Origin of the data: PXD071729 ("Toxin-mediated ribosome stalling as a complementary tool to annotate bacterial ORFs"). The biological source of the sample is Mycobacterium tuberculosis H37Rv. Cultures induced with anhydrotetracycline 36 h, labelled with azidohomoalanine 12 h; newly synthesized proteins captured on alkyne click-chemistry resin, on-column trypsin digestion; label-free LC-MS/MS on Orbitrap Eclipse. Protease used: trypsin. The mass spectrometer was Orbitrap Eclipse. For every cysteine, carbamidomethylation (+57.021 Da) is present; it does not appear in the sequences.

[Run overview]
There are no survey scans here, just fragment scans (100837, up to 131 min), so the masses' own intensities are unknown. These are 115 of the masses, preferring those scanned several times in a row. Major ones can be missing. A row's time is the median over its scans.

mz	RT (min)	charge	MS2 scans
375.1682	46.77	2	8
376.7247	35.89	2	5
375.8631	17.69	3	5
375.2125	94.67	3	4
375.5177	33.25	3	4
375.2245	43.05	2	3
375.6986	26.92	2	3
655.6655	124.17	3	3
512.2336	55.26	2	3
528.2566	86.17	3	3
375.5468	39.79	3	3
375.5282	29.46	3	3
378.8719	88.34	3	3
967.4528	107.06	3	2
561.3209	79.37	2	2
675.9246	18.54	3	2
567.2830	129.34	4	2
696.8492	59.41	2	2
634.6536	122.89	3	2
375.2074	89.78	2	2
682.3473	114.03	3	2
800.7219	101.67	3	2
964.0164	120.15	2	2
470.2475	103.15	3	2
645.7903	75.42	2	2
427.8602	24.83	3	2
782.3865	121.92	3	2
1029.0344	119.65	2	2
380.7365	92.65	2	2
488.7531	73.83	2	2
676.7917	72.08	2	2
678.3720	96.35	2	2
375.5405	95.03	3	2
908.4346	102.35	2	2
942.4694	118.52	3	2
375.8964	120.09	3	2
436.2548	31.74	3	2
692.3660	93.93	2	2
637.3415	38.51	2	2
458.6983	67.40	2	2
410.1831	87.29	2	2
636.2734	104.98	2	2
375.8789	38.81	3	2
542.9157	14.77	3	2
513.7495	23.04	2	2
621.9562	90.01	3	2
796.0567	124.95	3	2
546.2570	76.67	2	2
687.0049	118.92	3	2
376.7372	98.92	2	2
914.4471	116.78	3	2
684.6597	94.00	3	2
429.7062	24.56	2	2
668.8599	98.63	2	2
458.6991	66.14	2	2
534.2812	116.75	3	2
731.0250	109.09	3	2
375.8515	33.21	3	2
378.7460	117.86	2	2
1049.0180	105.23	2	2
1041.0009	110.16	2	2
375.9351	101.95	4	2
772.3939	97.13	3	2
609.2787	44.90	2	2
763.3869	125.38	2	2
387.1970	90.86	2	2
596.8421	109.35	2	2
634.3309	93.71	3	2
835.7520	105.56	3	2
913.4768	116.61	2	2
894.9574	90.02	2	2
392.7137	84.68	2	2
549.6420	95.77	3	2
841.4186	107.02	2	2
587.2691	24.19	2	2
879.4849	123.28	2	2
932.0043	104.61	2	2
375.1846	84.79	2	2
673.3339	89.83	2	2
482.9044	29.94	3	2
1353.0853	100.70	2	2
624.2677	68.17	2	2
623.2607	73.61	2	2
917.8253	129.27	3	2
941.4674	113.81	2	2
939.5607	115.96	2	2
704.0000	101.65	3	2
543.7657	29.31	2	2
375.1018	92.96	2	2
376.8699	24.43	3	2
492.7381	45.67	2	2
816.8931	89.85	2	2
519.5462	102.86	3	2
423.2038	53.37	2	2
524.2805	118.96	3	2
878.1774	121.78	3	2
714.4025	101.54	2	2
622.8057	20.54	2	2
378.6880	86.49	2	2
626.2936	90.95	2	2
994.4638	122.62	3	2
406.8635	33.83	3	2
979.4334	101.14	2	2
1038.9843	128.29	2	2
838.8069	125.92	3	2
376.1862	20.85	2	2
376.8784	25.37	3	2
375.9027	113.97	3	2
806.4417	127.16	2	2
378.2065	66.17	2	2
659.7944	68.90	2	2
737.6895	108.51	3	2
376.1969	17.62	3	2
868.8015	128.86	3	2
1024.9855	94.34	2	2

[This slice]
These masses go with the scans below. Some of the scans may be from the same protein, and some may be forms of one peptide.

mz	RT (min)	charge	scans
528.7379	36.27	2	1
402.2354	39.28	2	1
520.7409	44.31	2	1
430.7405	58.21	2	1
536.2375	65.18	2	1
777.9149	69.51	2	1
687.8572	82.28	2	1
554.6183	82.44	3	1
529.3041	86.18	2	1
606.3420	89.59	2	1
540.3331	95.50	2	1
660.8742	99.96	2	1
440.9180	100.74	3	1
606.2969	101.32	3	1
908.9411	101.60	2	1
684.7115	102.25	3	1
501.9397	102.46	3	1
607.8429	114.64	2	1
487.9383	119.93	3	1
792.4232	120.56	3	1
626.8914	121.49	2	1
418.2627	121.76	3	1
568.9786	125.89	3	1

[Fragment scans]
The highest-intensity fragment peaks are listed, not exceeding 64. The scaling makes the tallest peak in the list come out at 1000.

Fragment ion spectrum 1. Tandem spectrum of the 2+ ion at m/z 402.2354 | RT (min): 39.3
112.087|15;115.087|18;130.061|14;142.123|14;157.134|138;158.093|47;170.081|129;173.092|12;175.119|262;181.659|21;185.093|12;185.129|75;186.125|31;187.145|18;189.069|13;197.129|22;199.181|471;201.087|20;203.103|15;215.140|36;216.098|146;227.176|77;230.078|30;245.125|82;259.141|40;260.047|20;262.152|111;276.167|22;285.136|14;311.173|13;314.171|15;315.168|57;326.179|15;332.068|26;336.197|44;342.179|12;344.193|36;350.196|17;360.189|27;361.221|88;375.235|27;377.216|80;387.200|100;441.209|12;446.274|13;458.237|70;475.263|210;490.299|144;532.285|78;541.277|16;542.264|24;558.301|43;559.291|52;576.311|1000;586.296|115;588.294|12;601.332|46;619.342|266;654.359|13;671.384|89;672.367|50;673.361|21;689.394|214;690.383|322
Peak labels: 175.119 is y1, 276.167 is y2, 377.216 is y3, 490.299 is y4, 619.342 is y5, 690.383 is y6, 185.129 is b2, 314.171 is b3, 158.093 is y1-NH3, 259.141 is y2-NH3, 360.189 is y3-NH3, 601.332 is y5-H2O, 672.367 is y6-H2O, 157.134 is a2, 112.087 is R-NH3 immonium
Top candidate: LAELTTR (confidence 0.99)
From: Chaperone protein ClpB (clpB, P9WPD1)
Another precursor seems to contribute: LLTNVSR [z=2] - 227.176 is b2, 262.152 is y2, 361.221 is y3, 475.263 is y4, 576.311 is y5, 689.394 is y6

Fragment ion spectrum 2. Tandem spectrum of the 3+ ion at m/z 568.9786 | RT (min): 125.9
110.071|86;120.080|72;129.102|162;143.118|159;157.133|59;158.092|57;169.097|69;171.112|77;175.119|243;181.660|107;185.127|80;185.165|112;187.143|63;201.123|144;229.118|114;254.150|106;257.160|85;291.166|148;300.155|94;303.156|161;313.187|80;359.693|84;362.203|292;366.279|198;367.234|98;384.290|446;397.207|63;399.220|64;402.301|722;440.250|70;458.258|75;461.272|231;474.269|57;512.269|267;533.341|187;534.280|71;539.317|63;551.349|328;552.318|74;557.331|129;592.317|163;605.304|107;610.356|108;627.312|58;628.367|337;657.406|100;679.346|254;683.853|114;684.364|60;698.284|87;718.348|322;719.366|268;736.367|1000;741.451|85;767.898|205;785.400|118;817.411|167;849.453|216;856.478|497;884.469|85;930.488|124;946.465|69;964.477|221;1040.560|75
Peak labels: 291.166 is y3, 362.203 is y4, 461.272 is y5, 592.317 is y6, 679.346 is y7, 736.367 is y8, 849.453 is y9, 964.477 is y10, 458.258 is b4, 557.331 is b5, 628.367 is b6, 741.451 is b7, 856.478 is b8, 129.102 is y1-H2O, 946.465 is y10-H2O, 440.250 is b4-H2O, 539.317 is b5-H2O, 610.356 is b6-H2O, 143.118 is internal-VA-CO, 157.133 is internal-AL-CO, 171.112 is internal-VA, 185.127 is internal-AL, 201.123 is internal-LD-CO, 229.118 is internal-LD, 300.155 is internal-ALD
Top candidate: DKTIVALDLGSMVAGSK (confidence 0.99)
From: Chaperone protein ClpB (clpB, P9WPD1)

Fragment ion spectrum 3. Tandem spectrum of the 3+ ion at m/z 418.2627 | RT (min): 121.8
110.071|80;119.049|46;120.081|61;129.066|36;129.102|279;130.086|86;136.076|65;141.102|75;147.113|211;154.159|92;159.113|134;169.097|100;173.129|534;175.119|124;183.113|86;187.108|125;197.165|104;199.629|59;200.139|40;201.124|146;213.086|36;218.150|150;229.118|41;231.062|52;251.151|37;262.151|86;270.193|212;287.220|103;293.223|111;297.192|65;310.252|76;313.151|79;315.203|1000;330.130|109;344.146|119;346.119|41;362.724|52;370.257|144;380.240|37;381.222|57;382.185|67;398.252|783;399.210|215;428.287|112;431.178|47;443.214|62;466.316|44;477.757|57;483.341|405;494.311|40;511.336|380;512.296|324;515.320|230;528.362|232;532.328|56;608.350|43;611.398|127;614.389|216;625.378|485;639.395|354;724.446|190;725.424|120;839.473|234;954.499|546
Peak labels: 147.113 is y1, 218.150 is y2, 315.203 is y3, 428.287 is y4, 515.320 is y5, 614.389 is y6, 270.193 is b2, 398.252 is b3, 199.629 is b3²⁺, 511.336 is b4, 639.395 is b5, 129.102 is y1-H2O, 130.086 is y1-NH3, 200.139 is y2-H2O, 201.124 is y2-NH3, 297.192 is y3-H2O, 725.424 is y7-NH3, 362.724 is y7-H2O²⁺, 380.240 is b3-H2O, 381.222 is b3-NH3, 494.311 is b4-NH3, 370.257 is a3, 483.341 is a4, 611.398 is a5, 141.102 is internal-PA-CO, 169.097 is internal-PA
Top candidate: RLQLQVSLPAK (confidence 0.99)
From: Chaperone protein ClpB (clpB, P9WPD1)
Another precursor seems to contribute: VSIDDVLIHSR [z=3] - 175.119 is y1, 187.108 is b2, 262.151 is y2, 399.210 is y3, 512.296 is y4, 625.378 is y5, 724.446 is y6, 839.473 is y7, 954.499 is y8

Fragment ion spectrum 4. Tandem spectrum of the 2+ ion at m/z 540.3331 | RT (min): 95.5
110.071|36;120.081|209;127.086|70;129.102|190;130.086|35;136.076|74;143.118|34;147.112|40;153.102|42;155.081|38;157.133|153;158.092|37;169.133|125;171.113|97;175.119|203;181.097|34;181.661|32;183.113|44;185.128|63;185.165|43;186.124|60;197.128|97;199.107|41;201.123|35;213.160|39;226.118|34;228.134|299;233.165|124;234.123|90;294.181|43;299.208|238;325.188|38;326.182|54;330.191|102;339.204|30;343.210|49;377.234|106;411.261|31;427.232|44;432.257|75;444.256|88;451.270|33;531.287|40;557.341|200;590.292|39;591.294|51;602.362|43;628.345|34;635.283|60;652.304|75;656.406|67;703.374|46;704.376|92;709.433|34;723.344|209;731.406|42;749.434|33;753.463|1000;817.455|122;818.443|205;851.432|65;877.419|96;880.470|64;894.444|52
Peak labels: 175.119 is y1, 343.210 is y3, 444.256 is y4, 557.341 is y5, 656.406 is y6, 753.463 is y7, 377.234 is y7²⁺, 171.113 is b2, 228.134 is b3, 158.092 is y1-NH3, 326.182 is y3-NH3, 427.232 is y4-NH3, 153.102 is b2-H2O, 143.118 is a2, 411.261 is internal-PVIT
Top candidate: LGGVPVITPAR (confidence 0.99)
From: Probable glycerophosphodiester phosphodiesterase 2 (glpQ2, O07244)

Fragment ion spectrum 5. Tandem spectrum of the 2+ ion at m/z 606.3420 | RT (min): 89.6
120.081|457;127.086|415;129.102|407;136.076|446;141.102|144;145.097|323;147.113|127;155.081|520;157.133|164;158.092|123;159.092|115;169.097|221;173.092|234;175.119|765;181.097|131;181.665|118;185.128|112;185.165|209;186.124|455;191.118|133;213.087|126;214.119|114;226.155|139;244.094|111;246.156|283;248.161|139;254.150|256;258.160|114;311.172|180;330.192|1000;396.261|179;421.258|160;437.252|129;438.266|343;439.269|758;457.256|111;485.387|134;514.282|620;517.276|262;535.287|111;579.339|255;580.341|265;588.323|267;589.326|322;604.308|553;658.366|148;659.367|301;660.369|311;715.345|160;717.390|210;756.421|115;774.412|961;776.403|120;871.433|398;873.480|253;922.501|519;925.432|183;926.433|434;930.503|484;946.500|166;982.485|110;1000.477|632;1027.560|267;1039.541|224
Peak labels: 175.119 is y1, 517.276 is y5, 604.308 is y6, 717.390 is y7, 774.412 is y8, 873.480 is y9, 930.503 is y10, 1027.560 is y11, 514.282 is y11²⁺, 185.128 is b2, 438.266 is b5, 158.092 is y1-NH3, 157.133 is a2, 254.150 is internal-PGV, 311.172 is internal-PGVG
Top candidate: LAPGVGLSGAVDR (confidence 0.99)
From: Probable glycerophosphodiester phosphodiesterase 2 (glpQ2, O07244)
Another precursor seems to contribute: NVEGVYDVYR [z=2] - 214.119 is b2, 437.252 is y3, 715.345 is y5, 871.433 is y7, 1000.477 is y8

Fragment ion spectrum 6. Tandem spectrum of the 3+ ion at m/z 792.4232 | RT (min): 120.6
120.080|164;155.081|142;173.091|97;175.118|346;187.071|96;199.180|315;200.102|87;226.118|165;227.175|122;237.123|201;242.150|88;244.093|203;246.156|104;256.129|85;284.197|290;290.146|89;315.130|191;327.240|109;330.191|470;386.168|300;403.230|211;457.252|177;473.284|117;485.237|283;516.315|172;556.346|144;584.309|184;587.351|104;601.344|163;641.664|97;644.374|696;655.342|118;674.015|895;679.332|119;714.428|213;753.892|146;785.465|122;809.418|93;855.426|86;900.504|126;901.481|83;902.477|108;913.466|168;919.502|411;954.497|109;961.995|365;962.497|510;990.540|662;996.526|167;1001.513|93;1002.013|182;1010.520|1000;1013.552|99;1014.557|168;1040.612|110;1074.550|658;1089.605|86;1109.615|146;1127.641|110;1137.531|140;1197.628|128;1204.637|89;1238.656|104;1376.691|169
Peak labels: 175.118 is y1, 753.892 is y14²⁺, 913.466 is y17²⁺, 961.995 is y18²⁺, 1010.520 is y19²⁺, 1074.550 is y21²⁺, 227.175 is b2, 284.197 is b3, 1001.513 is y19-H2O²⁺, 1002.013 is y19-NH3²⁺, 199.180 is a2, 226.118 is internal-GAP, 242.150 is internal-IGA, 315.130 is internal-EAGG, 962.497 is y18²⁺ M+1
Top candidate: LIGAPPGYVGYEAGGQLTEAVRR isolated at M+1 (confidence 0.90)
From: Chaperone protein ClpB (clpB, P9WPD1)

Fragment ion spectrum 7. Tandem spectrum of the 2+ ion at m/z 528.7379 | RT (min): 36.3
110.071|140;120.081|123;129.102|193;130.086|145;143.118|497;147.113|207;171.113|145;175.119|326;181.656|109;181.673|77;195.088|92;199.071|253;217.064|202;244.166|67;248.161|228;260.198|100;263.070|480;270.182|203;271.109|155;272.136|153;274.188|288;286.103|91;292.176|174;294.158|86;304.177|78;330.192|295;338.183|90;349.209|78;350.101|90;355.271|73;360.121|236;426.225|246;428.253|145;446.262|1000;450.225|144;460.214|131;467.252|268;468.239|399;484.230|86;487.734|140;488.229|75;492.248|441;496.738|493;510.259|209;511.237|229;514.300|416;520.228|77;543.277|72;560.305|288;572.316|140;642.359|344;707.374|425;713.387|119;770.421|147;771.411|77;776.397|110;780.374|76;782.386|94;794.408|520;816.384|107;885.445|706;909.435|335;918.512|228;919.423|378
Peak labels: 147.113 is y1, 248.161 is y2, 349.209 is y3, 446.262 is y4, 560.305 is y5, 707.374 is y6, 794.408 is y7, 909.435 is y8, 263.070 is b2, 350.101 is b3, 129.102 is y1-H2O, 130.086 is y1-NH3, 428.253 is y4-H2O, 543.277 is y5-NH3, 776.397 is y7-H2O, 199.071 is b2-CH4SO, 286.103 is b3-CH4SO, 496.738 is precursor-CH4SO²⁺, 520.228 is precursor-NH3²⁺, 120.081 is F immonium
Top candidate: M(ox)DSFNPTTK (confidence 0.99)
From: Chaperone protein ClpB (clpB, P9WPD1)
Another precursor seems to contribute: AVDGAGAPIER [z=2] - 171.113 is b2, 175.119 is y1, 514.300 is y4, 642.359 is y6, 770.421 is y8, 885.445 is y9

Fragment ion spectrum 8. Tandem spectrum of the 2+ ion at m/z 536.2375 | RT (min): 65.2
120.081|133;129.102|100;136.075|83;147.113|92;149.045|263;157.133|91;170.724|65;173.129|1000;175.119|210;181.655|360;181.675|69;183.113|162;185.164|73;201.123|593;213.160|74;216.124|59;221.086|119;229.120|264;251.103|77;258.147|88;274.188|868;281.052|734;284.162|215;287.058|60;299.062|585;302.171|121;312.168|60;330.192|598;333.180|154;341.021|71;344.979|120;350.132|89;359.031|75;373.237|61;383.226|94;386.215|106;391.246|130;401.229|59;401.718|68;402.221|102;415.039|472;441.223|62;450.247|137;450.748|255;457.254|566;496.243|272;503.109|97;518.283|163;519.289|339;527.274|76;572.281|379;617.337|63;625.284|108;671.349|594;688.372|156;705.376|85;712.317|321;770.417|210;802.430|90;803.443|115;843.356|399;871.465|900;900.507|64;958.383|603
Peak labels: 147.113 is y1, 333.180 is y3, 496.243 is y4, 625.284 is y5, 712.317 is y6, 843.356 is y7, 958.383 is y8, 229.120 is b2, 129.102 is y1-H2O, 258.147 is y2-H2O, 201.123 is a2, 136.075 is Y immonium
Top candidate: IDMSEYGEK (confidence 0.99)
From: Chaperone protein ClpB (clpB, P9WPD1)
Another precursor seems to contribute: TVTVVDAGPGR [z=2] - 175.119 is y1, 302.171 is b3, 386.215 is y4, 457.254 is y5, 572.281 is y6, 671.349 is y7, 770.417 is y8, 871.465 is y9

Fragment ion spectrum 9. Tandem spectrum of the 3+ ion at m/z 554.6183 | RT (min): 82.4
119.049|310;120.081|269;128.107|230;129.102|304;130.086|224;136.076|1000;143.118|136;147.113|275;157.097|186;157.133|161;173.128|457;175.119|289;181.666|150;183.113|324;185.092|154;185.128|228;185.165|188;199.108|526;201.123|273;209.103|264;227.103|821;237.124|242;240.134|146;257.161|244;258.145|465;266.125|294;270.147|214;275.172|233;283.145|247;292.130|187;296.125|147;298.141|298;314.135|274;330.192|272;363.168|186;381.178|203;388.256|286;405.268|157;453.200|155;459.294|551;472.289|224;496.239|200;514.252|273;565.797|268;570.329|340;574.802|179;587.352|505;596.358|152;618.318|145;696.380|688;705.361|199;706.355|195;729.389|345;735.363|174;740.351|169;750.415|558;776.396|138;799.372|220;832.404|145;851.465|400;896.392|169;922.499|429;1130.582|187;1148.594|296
Peak labels: 147.113 is y1, 275.172 is y2, 388.256 is y3, 459.294 is y4, 587.352 is y5, 750.415 is y6, 851.465 is y7, 922.499 is y8, 1148.594 is y10, 574.802 is y10²⁺, 201.123 is b2, 514.252 is b5, 740.351 is b7, 129.102 is y1-H2O, 130.086 is y1-NH3, 257.161 is y2-H2O, 258.145 is y2-NH3, 570.329 is y5-NH3, 1130.582 is y10-H2O, 565.797 is y10-H2O²⁺, 183.113 is b2-H2O, 270.147 is b3-H2O, 496.239 is b5-H2O, 173.128 is a2, 157.097 is internal-SP-CO, 157.133 is internal-AL-CO, 185.092 is internal-SP, 185.128 is internal-AL, 199.108 is internal-PE-CO, 227.103 is internal-PE, 292.130 is internal-YQ, 296.125 is internal-SPE-H2O, 298.141 is internal-PEA, 314.135 is internal-SPE, 363.168 is internal-YQA, 453.200 is internal-PEPE, 136.076 is Y immonium
Top candidate: VTSPEPEATYQALQK (confidence 0.99)
From: Chaperone protein ClpB (clpB, P9WPD1)

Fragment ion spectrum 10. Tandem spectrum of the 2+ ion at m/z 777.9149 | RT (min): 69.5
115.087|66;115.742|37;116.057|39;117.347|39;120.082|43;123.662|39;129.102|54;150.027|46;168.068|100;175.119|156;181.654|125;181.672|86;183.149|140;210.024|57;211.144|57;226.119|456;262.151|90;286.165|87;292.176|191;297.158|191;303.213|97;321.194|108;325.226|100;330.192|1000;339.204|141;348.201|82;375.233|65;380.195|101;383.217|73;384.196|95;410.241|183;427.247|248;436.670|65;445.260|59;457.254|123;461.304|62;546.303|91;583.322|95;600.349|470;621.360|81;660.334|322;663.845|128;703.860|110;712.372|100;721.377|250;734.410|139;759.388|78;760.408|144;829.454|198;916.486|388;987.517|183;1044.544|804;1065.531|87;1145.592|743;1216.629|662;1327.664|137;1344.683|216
Peak labels: 175.119 is y1, 262.151 is y2, 375.233 is y3, 600.349 is y5, 829.454 is y7, 916.486 is y8, 987.517 is y9, 1044.544 is y10, 1145.592 is y11, 1216.629 is y12, 1344.683 is y13, 721.377 is y14²⁺, 211.144 is b2, 339.204 is b3, 410.241 is b4, 583.322 is y5-NH3, 1327.664 is y13-NH3, 663.845 is y13-H2O²⁺, 712.372 is y14-H2O²⁺, 321.194 is b3-H2O, 183.149 is a2, 226.119 is internal-PQ, 297.158 is internal-PQA
Top candidate: LPQATGASTQPQLSR (confidence 0.99)
From: Chaperone protein ClpB (clpB, P9WPD1)

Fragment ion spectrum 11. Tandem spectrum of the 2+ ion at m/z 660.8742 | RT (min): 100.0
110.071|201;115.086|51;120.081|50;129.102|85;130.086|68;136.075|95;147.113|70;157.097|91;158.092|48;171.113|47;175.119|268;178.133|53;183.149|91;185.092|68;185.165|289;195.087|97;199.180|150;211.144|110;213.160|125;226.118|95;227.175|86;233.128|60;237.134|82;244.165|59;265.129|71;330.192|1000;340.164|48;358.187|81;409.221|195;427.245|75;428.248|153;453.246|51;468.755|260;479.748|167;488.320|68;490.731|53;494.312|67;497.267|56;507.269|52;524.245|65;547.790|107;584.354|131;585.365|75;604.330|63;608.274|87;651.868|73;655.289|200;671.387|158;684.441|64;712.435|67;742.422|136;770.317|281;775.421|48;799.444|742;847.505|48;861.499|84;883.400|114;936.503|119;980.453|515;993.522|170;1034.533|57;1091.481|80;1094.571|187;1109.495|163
Peak labels: 175.119 is y1, 584.354 is y5, 671.387 is y6, 742.422 is y7, 799.444 is y8, 936.503 is y9, 468.755 is y9²⁺, 993.522 is y10, 497.267 is y10²⁺, 1094.571 is y11, 547.790 is y11²⁺, 604.330 is y12²⁺, 227.175 is b2, 158.092 is y1-NH3, 199.180 is a2, 651.868 is precursor-H2O²⁺, 110.071 is H immonium
Top candidate: LLTGHGASPQALR (confidence 0.99)
From: Chaperone protein ClpB (clpB, P9WPD1)
Another precursor seems to contribute: VIEPIDMDAYR [z=2] - 213.160 is b2, 409.221 is y3, 524.245 is y4, 655.289 is y5, 770.317 is y6, 883.400 is y7, 980.453 is y8, 1109.495 is y9

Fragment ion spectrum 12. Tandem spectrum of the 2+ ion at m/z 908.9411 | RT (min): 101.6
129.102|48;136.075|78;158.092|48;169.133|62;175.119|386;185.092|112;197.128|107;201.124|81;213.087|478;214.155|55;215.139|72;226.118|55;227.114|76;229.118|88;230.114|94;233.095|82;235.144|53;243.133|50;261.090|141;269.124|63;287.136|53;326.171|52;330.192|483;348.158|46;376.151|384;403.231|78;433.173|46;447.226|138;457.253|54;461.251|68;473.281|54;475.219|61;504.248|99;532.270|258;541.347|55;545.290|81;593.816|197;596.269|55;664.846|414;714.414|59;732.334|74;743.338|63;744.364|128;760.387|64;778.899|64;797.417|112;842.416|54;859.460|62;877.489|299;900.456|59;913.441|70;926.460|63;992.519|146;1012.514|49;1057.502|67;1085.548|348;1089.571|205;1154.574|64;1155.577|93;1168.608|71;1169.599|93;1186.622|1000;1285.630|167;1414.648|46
Peak labels: 175.119 is y1, 403.231 is y3, 532.270 is y4, 760.387 is y6, 1085.548 is y9, 664.846 is y11²⁺, 778.899 is y13²⁺, 261.090 is b2, 732.334 is b6, 1057.502 is b9, 1285.630 is b11, 1414.648 is b12, 158.092 is y1-NH3, 287.136 is y2-NH3, 233.095 is a2, 326.171 is internal-PVE
Top candidate: MEIDSRPVEIDEVER (confidence 0.99)
From: Chaperone protein ClpB (clpB, P9WPD1)

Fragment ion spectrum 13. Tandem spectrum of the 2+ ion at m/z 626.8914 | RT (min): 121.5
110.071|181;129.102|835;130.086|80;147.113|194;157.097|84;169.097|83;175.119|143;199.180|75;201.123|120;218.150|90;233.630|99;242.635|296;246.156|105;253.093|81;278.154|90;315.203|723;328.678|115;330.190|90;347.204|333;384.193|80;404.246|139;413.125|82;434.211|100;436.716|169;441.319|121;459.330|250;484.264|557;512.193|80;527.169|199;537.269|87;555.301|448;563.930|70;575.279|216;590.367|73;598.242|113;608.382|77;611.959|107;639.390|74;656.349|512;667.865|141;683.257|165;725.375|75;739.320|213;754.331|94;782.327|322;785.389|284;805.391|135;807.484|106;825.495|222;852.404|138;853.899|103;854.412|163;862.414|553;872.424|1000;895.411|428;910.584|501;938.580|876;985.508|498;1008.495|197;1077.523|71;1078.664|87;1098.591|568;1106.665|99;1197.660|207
The same neutral mass as scan 3, at another charge and at about the same time. The peaks in common include that scan's b5, y1, y2 and y3.
Peak labels: 147.113 is y1, 218.150 is y2, 315.203 is y3, 639.390 is b5, 825.495 is b7, 938.580 is b8, 1106.665 is b10, 129.102 is y1-H2O, 130.086 is y1-NH3, 201.123 is y2-NH3, 1078.664 is y10-H2O, 807.484 is b7-H2O, 404.246 is b7-H2O²⁺, 910.584 is a8
Top candidate: RLQLQVSLPAK (confidence 0.99)
From: Chaperone protein ClpB (clpB, P9WPD1)
Another precursor seems to contribute: GVNCDHVLISETAHTAR [z=3] - 157.097 is b2, 175.119 is y1, 246.156 is y2, 347.204 is y3, 484.264 is y4, 555.301 is y5, 656.349 is y6, 683.257 is b6, 782.327 is b7, 785.389 is y7, 872.424 is y8, 895.411 is b8, 985.508 is y9, 1008.495 is b9, 1098.591 is y10, 1197.660 is y11

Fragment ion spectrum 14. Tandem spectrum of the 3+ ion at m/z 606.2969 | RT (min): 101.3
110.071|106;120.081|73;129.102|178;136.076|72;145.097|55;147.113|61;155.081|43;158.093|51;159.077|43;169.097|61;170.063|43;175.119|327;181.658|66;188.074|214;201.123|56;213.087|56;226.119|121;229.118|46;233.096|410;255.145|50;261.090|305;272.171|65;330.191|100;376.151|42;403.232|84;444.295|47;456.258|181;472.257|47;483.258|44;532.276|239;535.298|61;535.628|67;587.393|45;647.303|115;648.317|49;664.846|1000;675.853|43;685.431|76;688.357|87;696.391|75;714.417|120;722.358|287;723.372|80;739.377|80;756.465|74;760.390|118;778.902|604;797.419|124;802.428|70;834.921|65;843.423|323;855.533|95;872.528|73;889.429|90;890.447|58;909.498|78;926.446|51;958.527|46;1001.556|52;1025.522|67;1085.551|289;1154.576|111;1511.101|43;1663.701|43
Same neutral mass as scan 12, in a different charge state and at about the same time. The peaks in common include that scan's b2, y1, y3, y4, y6, y9, y11²⁺ and y13²⁺.
Peak labels: 175.119 is y1, 403.232 is y3, 532.276 is y4, 647.303 is y5, 760.390 is y6, 889.429 is y7, 1085.551 is y9, 664.846 is y11²⁺, 722.358 is y12²⁺, 778.902 is y13²⁺, 843.423 is y14²⁺, 261.090 is b2, 158.093 is y1-NH3, 233.096 is a2, 201.123 is internal-ID-CO, 229.118 is internal-ID
Top candidate: MEIDSRPVEIDEVER (confidence 0.99)
From: Chaperone protein ClpB (clpB, P9WPD1)

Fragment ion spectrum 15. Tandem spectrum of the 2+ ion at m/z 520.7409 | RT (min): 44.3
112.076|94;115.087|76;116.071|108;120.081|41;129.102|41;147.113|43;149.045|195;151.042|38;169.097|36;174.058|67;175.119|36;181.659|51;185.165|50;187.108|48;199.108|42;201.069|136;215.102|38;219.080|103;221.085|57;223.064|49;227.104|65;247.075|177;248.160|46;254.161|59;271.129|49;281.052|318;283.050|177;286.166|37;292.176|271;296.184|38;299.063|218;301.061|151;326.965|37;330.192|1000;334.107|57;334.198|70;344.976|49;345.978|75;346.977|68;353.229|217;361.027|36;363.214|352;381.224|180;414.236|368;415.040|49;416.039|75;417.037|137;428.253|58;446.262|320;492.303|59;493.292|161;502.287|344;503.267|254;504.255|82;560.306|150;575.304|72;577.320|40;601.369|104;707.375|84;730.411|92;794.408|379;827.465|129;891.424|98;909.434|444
Against scan 7, this peptide measures about 15.99 Da lighter. The peaks in common include scan 7's y1, y2, y4, y5, y6, y7 and y8. Moved by the same mass: that scan's b2 to 247.075, b3 to 334.107.
Peak labels: 147.113 is y1, 248.160 is y2, 446.262 is y4, 560.306 is y5, 707.375 is y6, 794.408 is y7, 909.434 is y8, 247.075 is b2, 334.107 is b3, 129.102 is y1-H2O, 428.253 is y4-H2O, 891.424 is y8-H2O, 219.080 is a2, 120.081 is F immonium
Top candidate: MDSFNPTTK (confidence 0.99)
From: Chaperone protein ClpB (clpB, P9WPD1)

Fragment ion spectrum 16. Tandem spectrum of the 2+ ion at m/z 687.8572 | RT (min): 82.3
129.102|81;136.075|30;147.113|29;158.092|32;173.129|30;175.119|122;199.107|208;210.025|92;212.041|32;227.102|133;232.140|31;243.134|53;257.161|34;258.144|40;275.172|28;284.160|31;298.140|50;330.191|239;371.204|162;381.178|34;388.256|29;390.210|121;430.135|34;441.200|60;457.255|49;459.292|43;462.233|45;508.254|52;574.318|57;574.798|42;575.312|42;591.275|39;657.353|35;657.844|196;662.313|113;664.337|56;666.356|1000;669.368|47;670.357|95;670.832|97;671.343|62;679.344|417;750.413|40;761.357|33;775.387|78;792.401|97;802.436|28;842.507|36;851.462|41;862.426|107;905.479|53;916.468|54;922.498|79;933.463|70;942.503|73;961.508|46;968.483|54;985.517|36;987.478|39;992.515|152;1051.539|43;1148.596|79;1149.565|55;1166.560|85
Relative to scan 9, the neutral mass is about 287.13 Da lighter. The peaks in common include scan 9's y2, y3, y4, y6, y7, y8, y10 and y10²⁺.
Peak labels: 147.113 is y1, 275.172 is y2, 388.256 is y3, 459.292 is y4, 750.413 is y6, 851.462 is y7, 922.498 is y8, 1051.539 is y9, 1148.596 is y10, 574.798 is y10²⁺, 227.102 is b2, 129.102 is y1-H2O, 257.161 is y2-H2O, 258.144 is y2-NH3, 905.479 is y8-NH3, 199.107 is a2, 298.140 is internal-PEA, 136.075 is Y immonium
Top candidate: PEPEATYQALQK (confidence 0.90)
From: Chaperone protein ClpB (clpB, P9WPD1)

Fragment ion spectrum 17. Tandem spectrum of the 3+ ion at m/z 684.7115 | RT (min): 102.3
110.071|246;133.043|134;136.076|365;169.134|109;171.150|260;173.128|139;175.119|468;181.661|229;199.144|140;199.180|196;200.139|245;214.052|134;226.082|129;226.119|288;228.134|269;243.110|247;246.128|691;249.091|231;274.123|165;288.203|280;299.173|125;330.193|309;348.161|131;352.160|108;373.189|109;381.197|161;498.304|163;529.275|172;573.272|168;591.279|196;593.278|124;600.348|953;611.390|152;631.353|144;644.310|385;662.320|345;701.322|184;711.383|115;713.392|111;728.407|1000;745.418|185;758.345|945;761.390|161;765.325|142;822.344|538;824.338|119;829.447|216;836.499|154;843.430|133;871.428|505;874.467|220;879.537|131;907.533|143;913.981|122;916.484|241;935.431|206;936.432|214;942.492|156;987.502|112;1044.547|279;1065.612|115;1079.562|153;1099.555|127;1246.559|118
Compared with scan 10, this peptide measures about 497.30 Da heavier. Recurring here: that scan's y1, y5, y7, y8, y9 and y10. Shifted by that mass: that scan's b3 to 836.499 (b7 here), b4 to 907.533 (b8 here).
Peak labels: 175.119 is y1, 600.348 is y5, 728.407 is y6, 829.447 is y7, 916.484 is y8, 987.502 is y9, 1044.547 is y10, 498.304 is b4, 611.390 is b5, 836.499 is b7, 907.533 is b8, 1065.612 is b10, 711.383 is y6-NH3, 199.180 is a2, 879.537 is a8
Top candidate: LLDRLPQATGASTQPQLSR (confidence 0.99)
From: Chaperone protein ClpB (clpB, P9WPD1)
Another precursor seems to contribute: TM(ox)VATAAVQNLLGGDEAM(ox)AR [z=3] - 249.091 is b2, 348.161 is b3, 591.279 is b6, 662.320 is b7, 761.390 is b8, 765.325 is y7, 822.344 is y8, 935.431 is y9

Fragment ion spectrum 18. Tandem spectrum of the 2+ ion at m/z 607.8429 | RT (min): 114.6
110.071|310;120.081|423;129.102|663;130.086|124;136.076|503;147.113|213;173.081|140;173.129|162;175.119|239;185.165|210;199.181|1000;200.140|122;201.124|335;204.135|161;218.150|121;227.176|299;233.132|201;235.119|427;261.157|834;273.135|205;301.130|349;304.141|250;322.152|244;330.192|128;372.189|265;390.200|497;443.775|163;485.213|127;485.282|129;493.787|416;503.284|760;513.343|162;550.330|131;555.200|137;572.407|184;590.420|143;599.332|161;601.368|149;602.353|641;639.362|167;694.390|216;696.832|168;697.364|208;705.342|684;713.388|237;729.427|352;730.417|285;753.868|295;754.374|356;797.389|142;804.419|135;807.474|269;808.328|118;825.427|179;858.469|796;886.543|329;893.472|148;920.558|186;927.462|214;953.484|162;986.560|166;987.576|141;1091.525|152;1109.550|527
Peak labels: 175.119 is y1, 601.368 is y5, 729.427 is y6, 858.469 is y7, 986.560 is y8, 493.787 is y8²⁺, 550.330 is y9²⁺, 201.124 is a2, 599.332 is precursor-NH3²⁺
Top candidate: DLKEQLEALR (confidence 0.99)
From: Chaperone protein ClpB (clpB, P9WPD1)
Another precursor seems to contribute: ILSPHYSEYQVLEGGK [z=3] - 147.113 is y1, 204.135 is y2, 227.176 is b2, 261.157 is y3, 390.200 is y4, 503.284 is y5, 602.353 is y6, 893.472 is y8, 927.462 is b8, 1109.550 is y10

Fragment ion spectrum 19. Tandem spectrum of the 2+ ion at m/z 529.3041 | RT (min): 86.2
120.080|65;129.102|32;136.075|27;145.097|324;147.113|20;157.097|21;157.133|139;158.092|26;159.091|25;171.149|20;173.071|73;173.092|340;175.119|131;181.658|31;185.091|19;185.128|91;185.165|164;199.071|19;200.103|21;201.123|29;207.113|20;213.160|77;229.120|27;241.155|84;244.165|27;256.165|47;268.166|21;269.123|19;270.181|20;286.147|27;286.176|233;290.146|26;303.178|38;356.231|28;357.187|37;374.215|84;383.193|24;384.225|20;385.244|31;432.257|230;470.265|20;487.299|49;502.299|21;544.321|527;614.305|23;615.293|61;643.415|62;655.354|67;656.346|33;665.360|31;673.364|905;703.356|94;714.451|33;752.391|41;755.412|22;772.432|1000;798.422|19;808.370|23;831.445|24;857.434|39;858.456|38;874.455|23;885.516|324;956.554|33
Peak labels: 175.119 is y1, 303.178 is y2, 374.215 is y3, 487.299 is y4, 544.321 is y5, 673.364 is y6, 772.432 is y7, 885.516 is y8, 956.554 is y9, 173.092 is b2, 286.176 is b3, 385.244 is b4, 158.092 is y1-NH3, 357.187 is y3-NH3, 655.354 is y6-H2O, 755.412 is y7-NH3, 268.166 is b3-H2O, 145.097 is a2, 157.133 is internal-AI-CO, 185.128 is internal-AI, 185.165 is internal-IV-CO, 200.103 is internal-AQ, 201.123 is internal-VE-CO, 213.160 is internal-IV, 229.120 is internal-VE
Top candidate: TAIVEGLAQR (confidence 0.99)
From: Chaperone protein ClpB (clpB, P9WPD1)

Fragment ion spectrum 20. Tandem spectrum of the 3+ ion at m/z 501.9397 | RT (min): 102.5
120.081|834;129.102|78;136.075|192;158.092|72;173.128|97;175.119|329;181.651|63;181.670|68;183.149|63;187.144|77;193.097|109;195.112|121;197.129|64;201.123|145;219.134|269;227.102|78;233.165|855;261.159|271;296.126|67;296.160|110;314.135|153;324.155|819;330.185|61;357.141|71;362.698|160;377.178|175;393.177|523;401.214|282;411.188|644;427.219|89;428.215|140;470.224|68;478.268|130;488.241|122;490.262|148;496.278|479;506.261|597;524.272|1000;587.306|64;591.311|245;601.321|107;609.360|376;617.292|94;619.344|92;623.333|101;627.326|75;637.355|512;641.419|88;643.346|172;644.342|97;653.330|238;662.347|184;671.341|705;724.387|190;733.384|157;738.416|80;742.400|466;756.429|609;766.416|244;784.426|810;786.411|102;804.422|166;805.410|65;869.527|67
Peak labels: 175.119 is y1, 377.178 is y3, 490.262 is y4, 591.311 is y5, 296.160 is y5²⁺, 662.347 is y6, 733.384 is y7, 804.422 is y8, 601.321 is b6, 158.092 is y1-NH3, 644.342 is y6-H2O, 786.411 is y8-H2O, 197.129 is b2-H2O, 470.224 is b5-H2O, 187.144 is a2
Top candidate: ITDSALVAAATLSDR (confidence 0.90)
From: Chaperone protein ClpB (clpB, P9WPD1)

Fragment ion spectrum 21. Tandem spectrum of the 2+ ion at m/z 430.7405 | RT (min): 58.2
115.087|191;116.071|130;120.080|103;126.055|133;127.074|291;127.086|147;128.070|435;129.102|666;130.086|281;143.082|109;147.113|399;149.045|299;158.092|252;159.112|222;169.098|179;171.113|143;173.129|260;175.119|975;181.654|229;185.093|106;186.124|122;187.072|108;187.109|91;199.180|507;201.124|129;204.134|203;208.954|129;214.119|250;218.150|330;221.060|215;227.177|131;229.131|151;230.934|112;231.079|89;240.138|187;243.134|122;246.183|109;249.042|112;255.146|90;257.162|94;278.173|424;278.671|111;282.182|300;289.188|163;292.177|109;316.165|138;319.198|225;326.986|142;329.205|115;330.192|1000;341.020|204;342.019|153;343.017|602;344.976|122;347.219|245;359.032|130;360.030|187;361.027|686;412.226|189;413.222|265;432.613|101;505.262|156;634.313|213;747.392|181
Peak labels: 147.113 is y1, 218.150 is y2, 319.198 is y3, 505.262 is y5, 747.392 is y7, 227.177 is b2, 129.102 is y1-H2O, 130.086 is y1-NH3, 201.124 is y2-NH3, 199.180 is a2
Top candidate: LLEGETAK (confidence 0.99)
From: Chaperone protein ClpB (clpB, P9WPD1)

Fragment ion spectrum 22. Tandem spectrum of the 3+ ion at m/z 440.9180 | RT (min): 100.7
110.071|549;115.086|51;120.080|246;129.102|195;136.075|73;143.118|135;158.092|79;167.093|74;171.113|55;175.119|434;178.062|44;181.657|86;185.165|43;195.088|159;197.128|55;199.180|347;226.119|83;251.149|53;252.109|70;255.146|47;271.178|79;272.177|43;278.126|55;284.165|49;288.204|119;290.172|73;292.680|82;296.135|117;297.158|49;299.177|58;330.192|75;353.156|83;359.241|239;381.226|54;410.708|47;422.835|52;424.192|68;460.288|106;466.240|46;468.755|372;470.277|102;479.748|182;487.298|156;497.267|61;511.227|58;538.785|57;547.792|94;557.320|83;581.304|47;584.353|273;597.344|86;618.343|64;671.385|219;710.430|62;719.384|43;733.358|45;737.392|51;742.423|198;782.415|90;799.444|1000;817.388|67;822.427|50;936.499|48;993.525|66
Same neutral mass as scan 11, in a different charge state. Recurring here: scan 11's y6, y7, y8, y9, y9²⁺, y10, y10²⁺ and y11²⁺.
Peak labels: 175.119 is y1, 288.204 is y2, 359.241 is y3, 487.298 is y4, 584.353 is y5, 292.680 is y5²⁺, 671.385 is y6, 742.423 is y7, 799.444 is y8, 936.499 is y9, 468.755 is y9²⁺, 993.525 is y10, 497.267 is y10²⁺, 547.792 is y11²⁺, 737.392 is b8, 158.092 is y1-NH3, 271.178 is y2-NH3, 470.277 is y4-NH3, 284.165 is y5-NH3²⁺, 782.415 is y8-NH3, 538.785 is y11-H2O²⁺, 719.384 is b8-H2O, 199.180 is a2, 167.093 is internal-GH-CO, 195.088 is internal-GH, 226.119 is internal-PQ, 252.109 is internal-GHG, 278.126 is internal-TGH-H2O, 296.135 is internal-TGH, 297.158 is internal-PQA, 353.156 is internal-TGHG, 110.071 is H immonium
Top candidate: LLTGHGASPQALR (confidence 0.99)
From: Chaperone protein ClpB (clpB, P9WPD1)

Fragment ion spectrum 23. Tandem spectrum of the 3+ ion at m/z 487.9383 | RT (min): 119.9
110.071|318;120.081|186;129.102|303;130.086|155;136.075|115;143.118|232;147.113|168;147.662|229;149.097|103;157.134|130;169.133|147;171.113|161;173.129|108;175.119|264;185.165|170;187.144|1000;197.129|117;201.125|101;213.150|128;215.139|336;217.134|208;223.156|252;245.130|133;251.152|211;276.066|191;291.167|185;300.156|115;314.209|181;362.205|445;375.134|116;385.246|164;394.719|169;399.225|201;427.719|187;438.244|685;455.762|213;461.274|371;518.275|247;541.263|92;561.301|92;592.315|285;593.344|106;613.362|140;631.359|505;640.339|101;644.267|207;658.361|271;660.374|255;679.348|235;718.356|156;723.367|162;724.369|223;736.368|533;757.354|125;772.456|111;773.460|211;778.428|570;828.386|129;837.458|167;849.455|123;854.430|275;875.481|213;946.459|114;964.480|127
Relative to scan 2, this peptide measures about 243.12 Da lighter. Shared peaks include scan 2's y3, y4, y5, y6, y7, y8, y9 and y10. Moved by the same mass: that scan's b4 to 215.139 (b2 here), b5 to 314.209 (b3 here), b6 to 385.246 (b4 here), b8 to 613.362 (b6 here).
Peak labels: 147.113 is y1, 291.167 is y3, 362.205 is y4, 461.274 is y5, 592.315 is y6, 679.348 is y7, 736.368 is y8, 849.455 is y9, 964.480 is y10, 215.139 is b2, 314.209 is b3, 385.246 is b4, 613.362 is b6, 129.102 is y1-H2O, 130.086 is y1-NH3, 718.356 is y8-H2O, 197.129 is b2-H2O, 187.144 is a2, 300.156 is internal-ALD, 399.225 is internal-VALD
Top candidate: TIVALDLGSMVAGSK (confidence 0.99)
From: Chaperone protein ClpB (clpB, P9WPD1)
Another precursor seems to contribute: VPFLANWK [z=2] - 518.275 is y4, 631.359 is y5, 778.428 is y6, 875.481 is y7

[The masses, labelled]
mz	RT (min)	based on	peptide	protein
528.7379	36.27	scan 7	M(ox)DSFNPTTK	clpB
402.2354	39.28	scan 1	LAELTTR	clpB
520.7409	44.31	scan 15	MDSFNPTTK	clpB
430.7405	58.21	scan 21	LLEGETAK	clpB
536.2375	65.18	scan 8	IDMSEYGEK	clpB
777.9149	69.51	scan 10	LPQATGASTQPQLSR	clpB
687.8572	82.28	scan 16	PEPEATYQALQK	clpB
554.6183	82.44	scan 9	VTSPEPEATYQALQK	clpB
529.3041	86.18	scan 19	TAIVEGLAQR	clpB
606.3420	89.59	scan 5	LAPGVGLSGAVDR	glpQ2
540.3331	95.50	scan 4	LGGVPVITPAR	glpQ2
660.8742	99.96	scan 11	LLTGHGASPQALR	clpB
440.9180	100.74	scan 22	LLTGHGASPQALR	clpB
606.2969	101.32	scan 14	MEIDSRPVEIDEVER	clpB
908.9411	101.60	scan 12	MEIDSRPVEIDEVER	clpB
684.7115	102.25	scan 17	LLDRLPQATGASTQPQLSR	clpB
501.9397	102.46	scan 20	ITDSALVAAATLSDR	clpB
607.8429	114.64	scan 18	DLKEQLEALR	clpB
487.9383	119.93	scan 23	TIVALDLGSMVAGSK	clpB
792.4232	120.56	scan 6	LIGAPPGYVGYEAGGQLTEAVRR isolated at M+1	clpB
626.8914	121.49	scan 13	RLQLQVSLPAK	clpB
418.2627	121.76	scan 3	RLQLQVSLPAK	clpB
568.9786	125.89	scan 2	DKTIVALDLGSMVAGSK	clpB

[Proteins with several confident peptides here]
- Scans 1, 2, 3, 6, 7, 8, 9, 10, 11, 12, 13, 14, 15, 16, 17, 18, 19, 20, 21, 22 and 23: 17 peptides of Chaperone protein ClpB (clpB, P9WPD1). These scans cover residues 1-9, 67-85, 125-137, 149-163, 213-222, 234-250, 366-380, 404-418, 456-462, 475-484, 553-560, 634-642, 648-670 and 780-790 of its 848 residues.
- Scans 4 and 5: 2 peptides of Probable glycerophosphodiester phosphodiesterase 2 (glpQ2, O07244). These scans cover residues 69-81 and 200-210 of its 264 residues.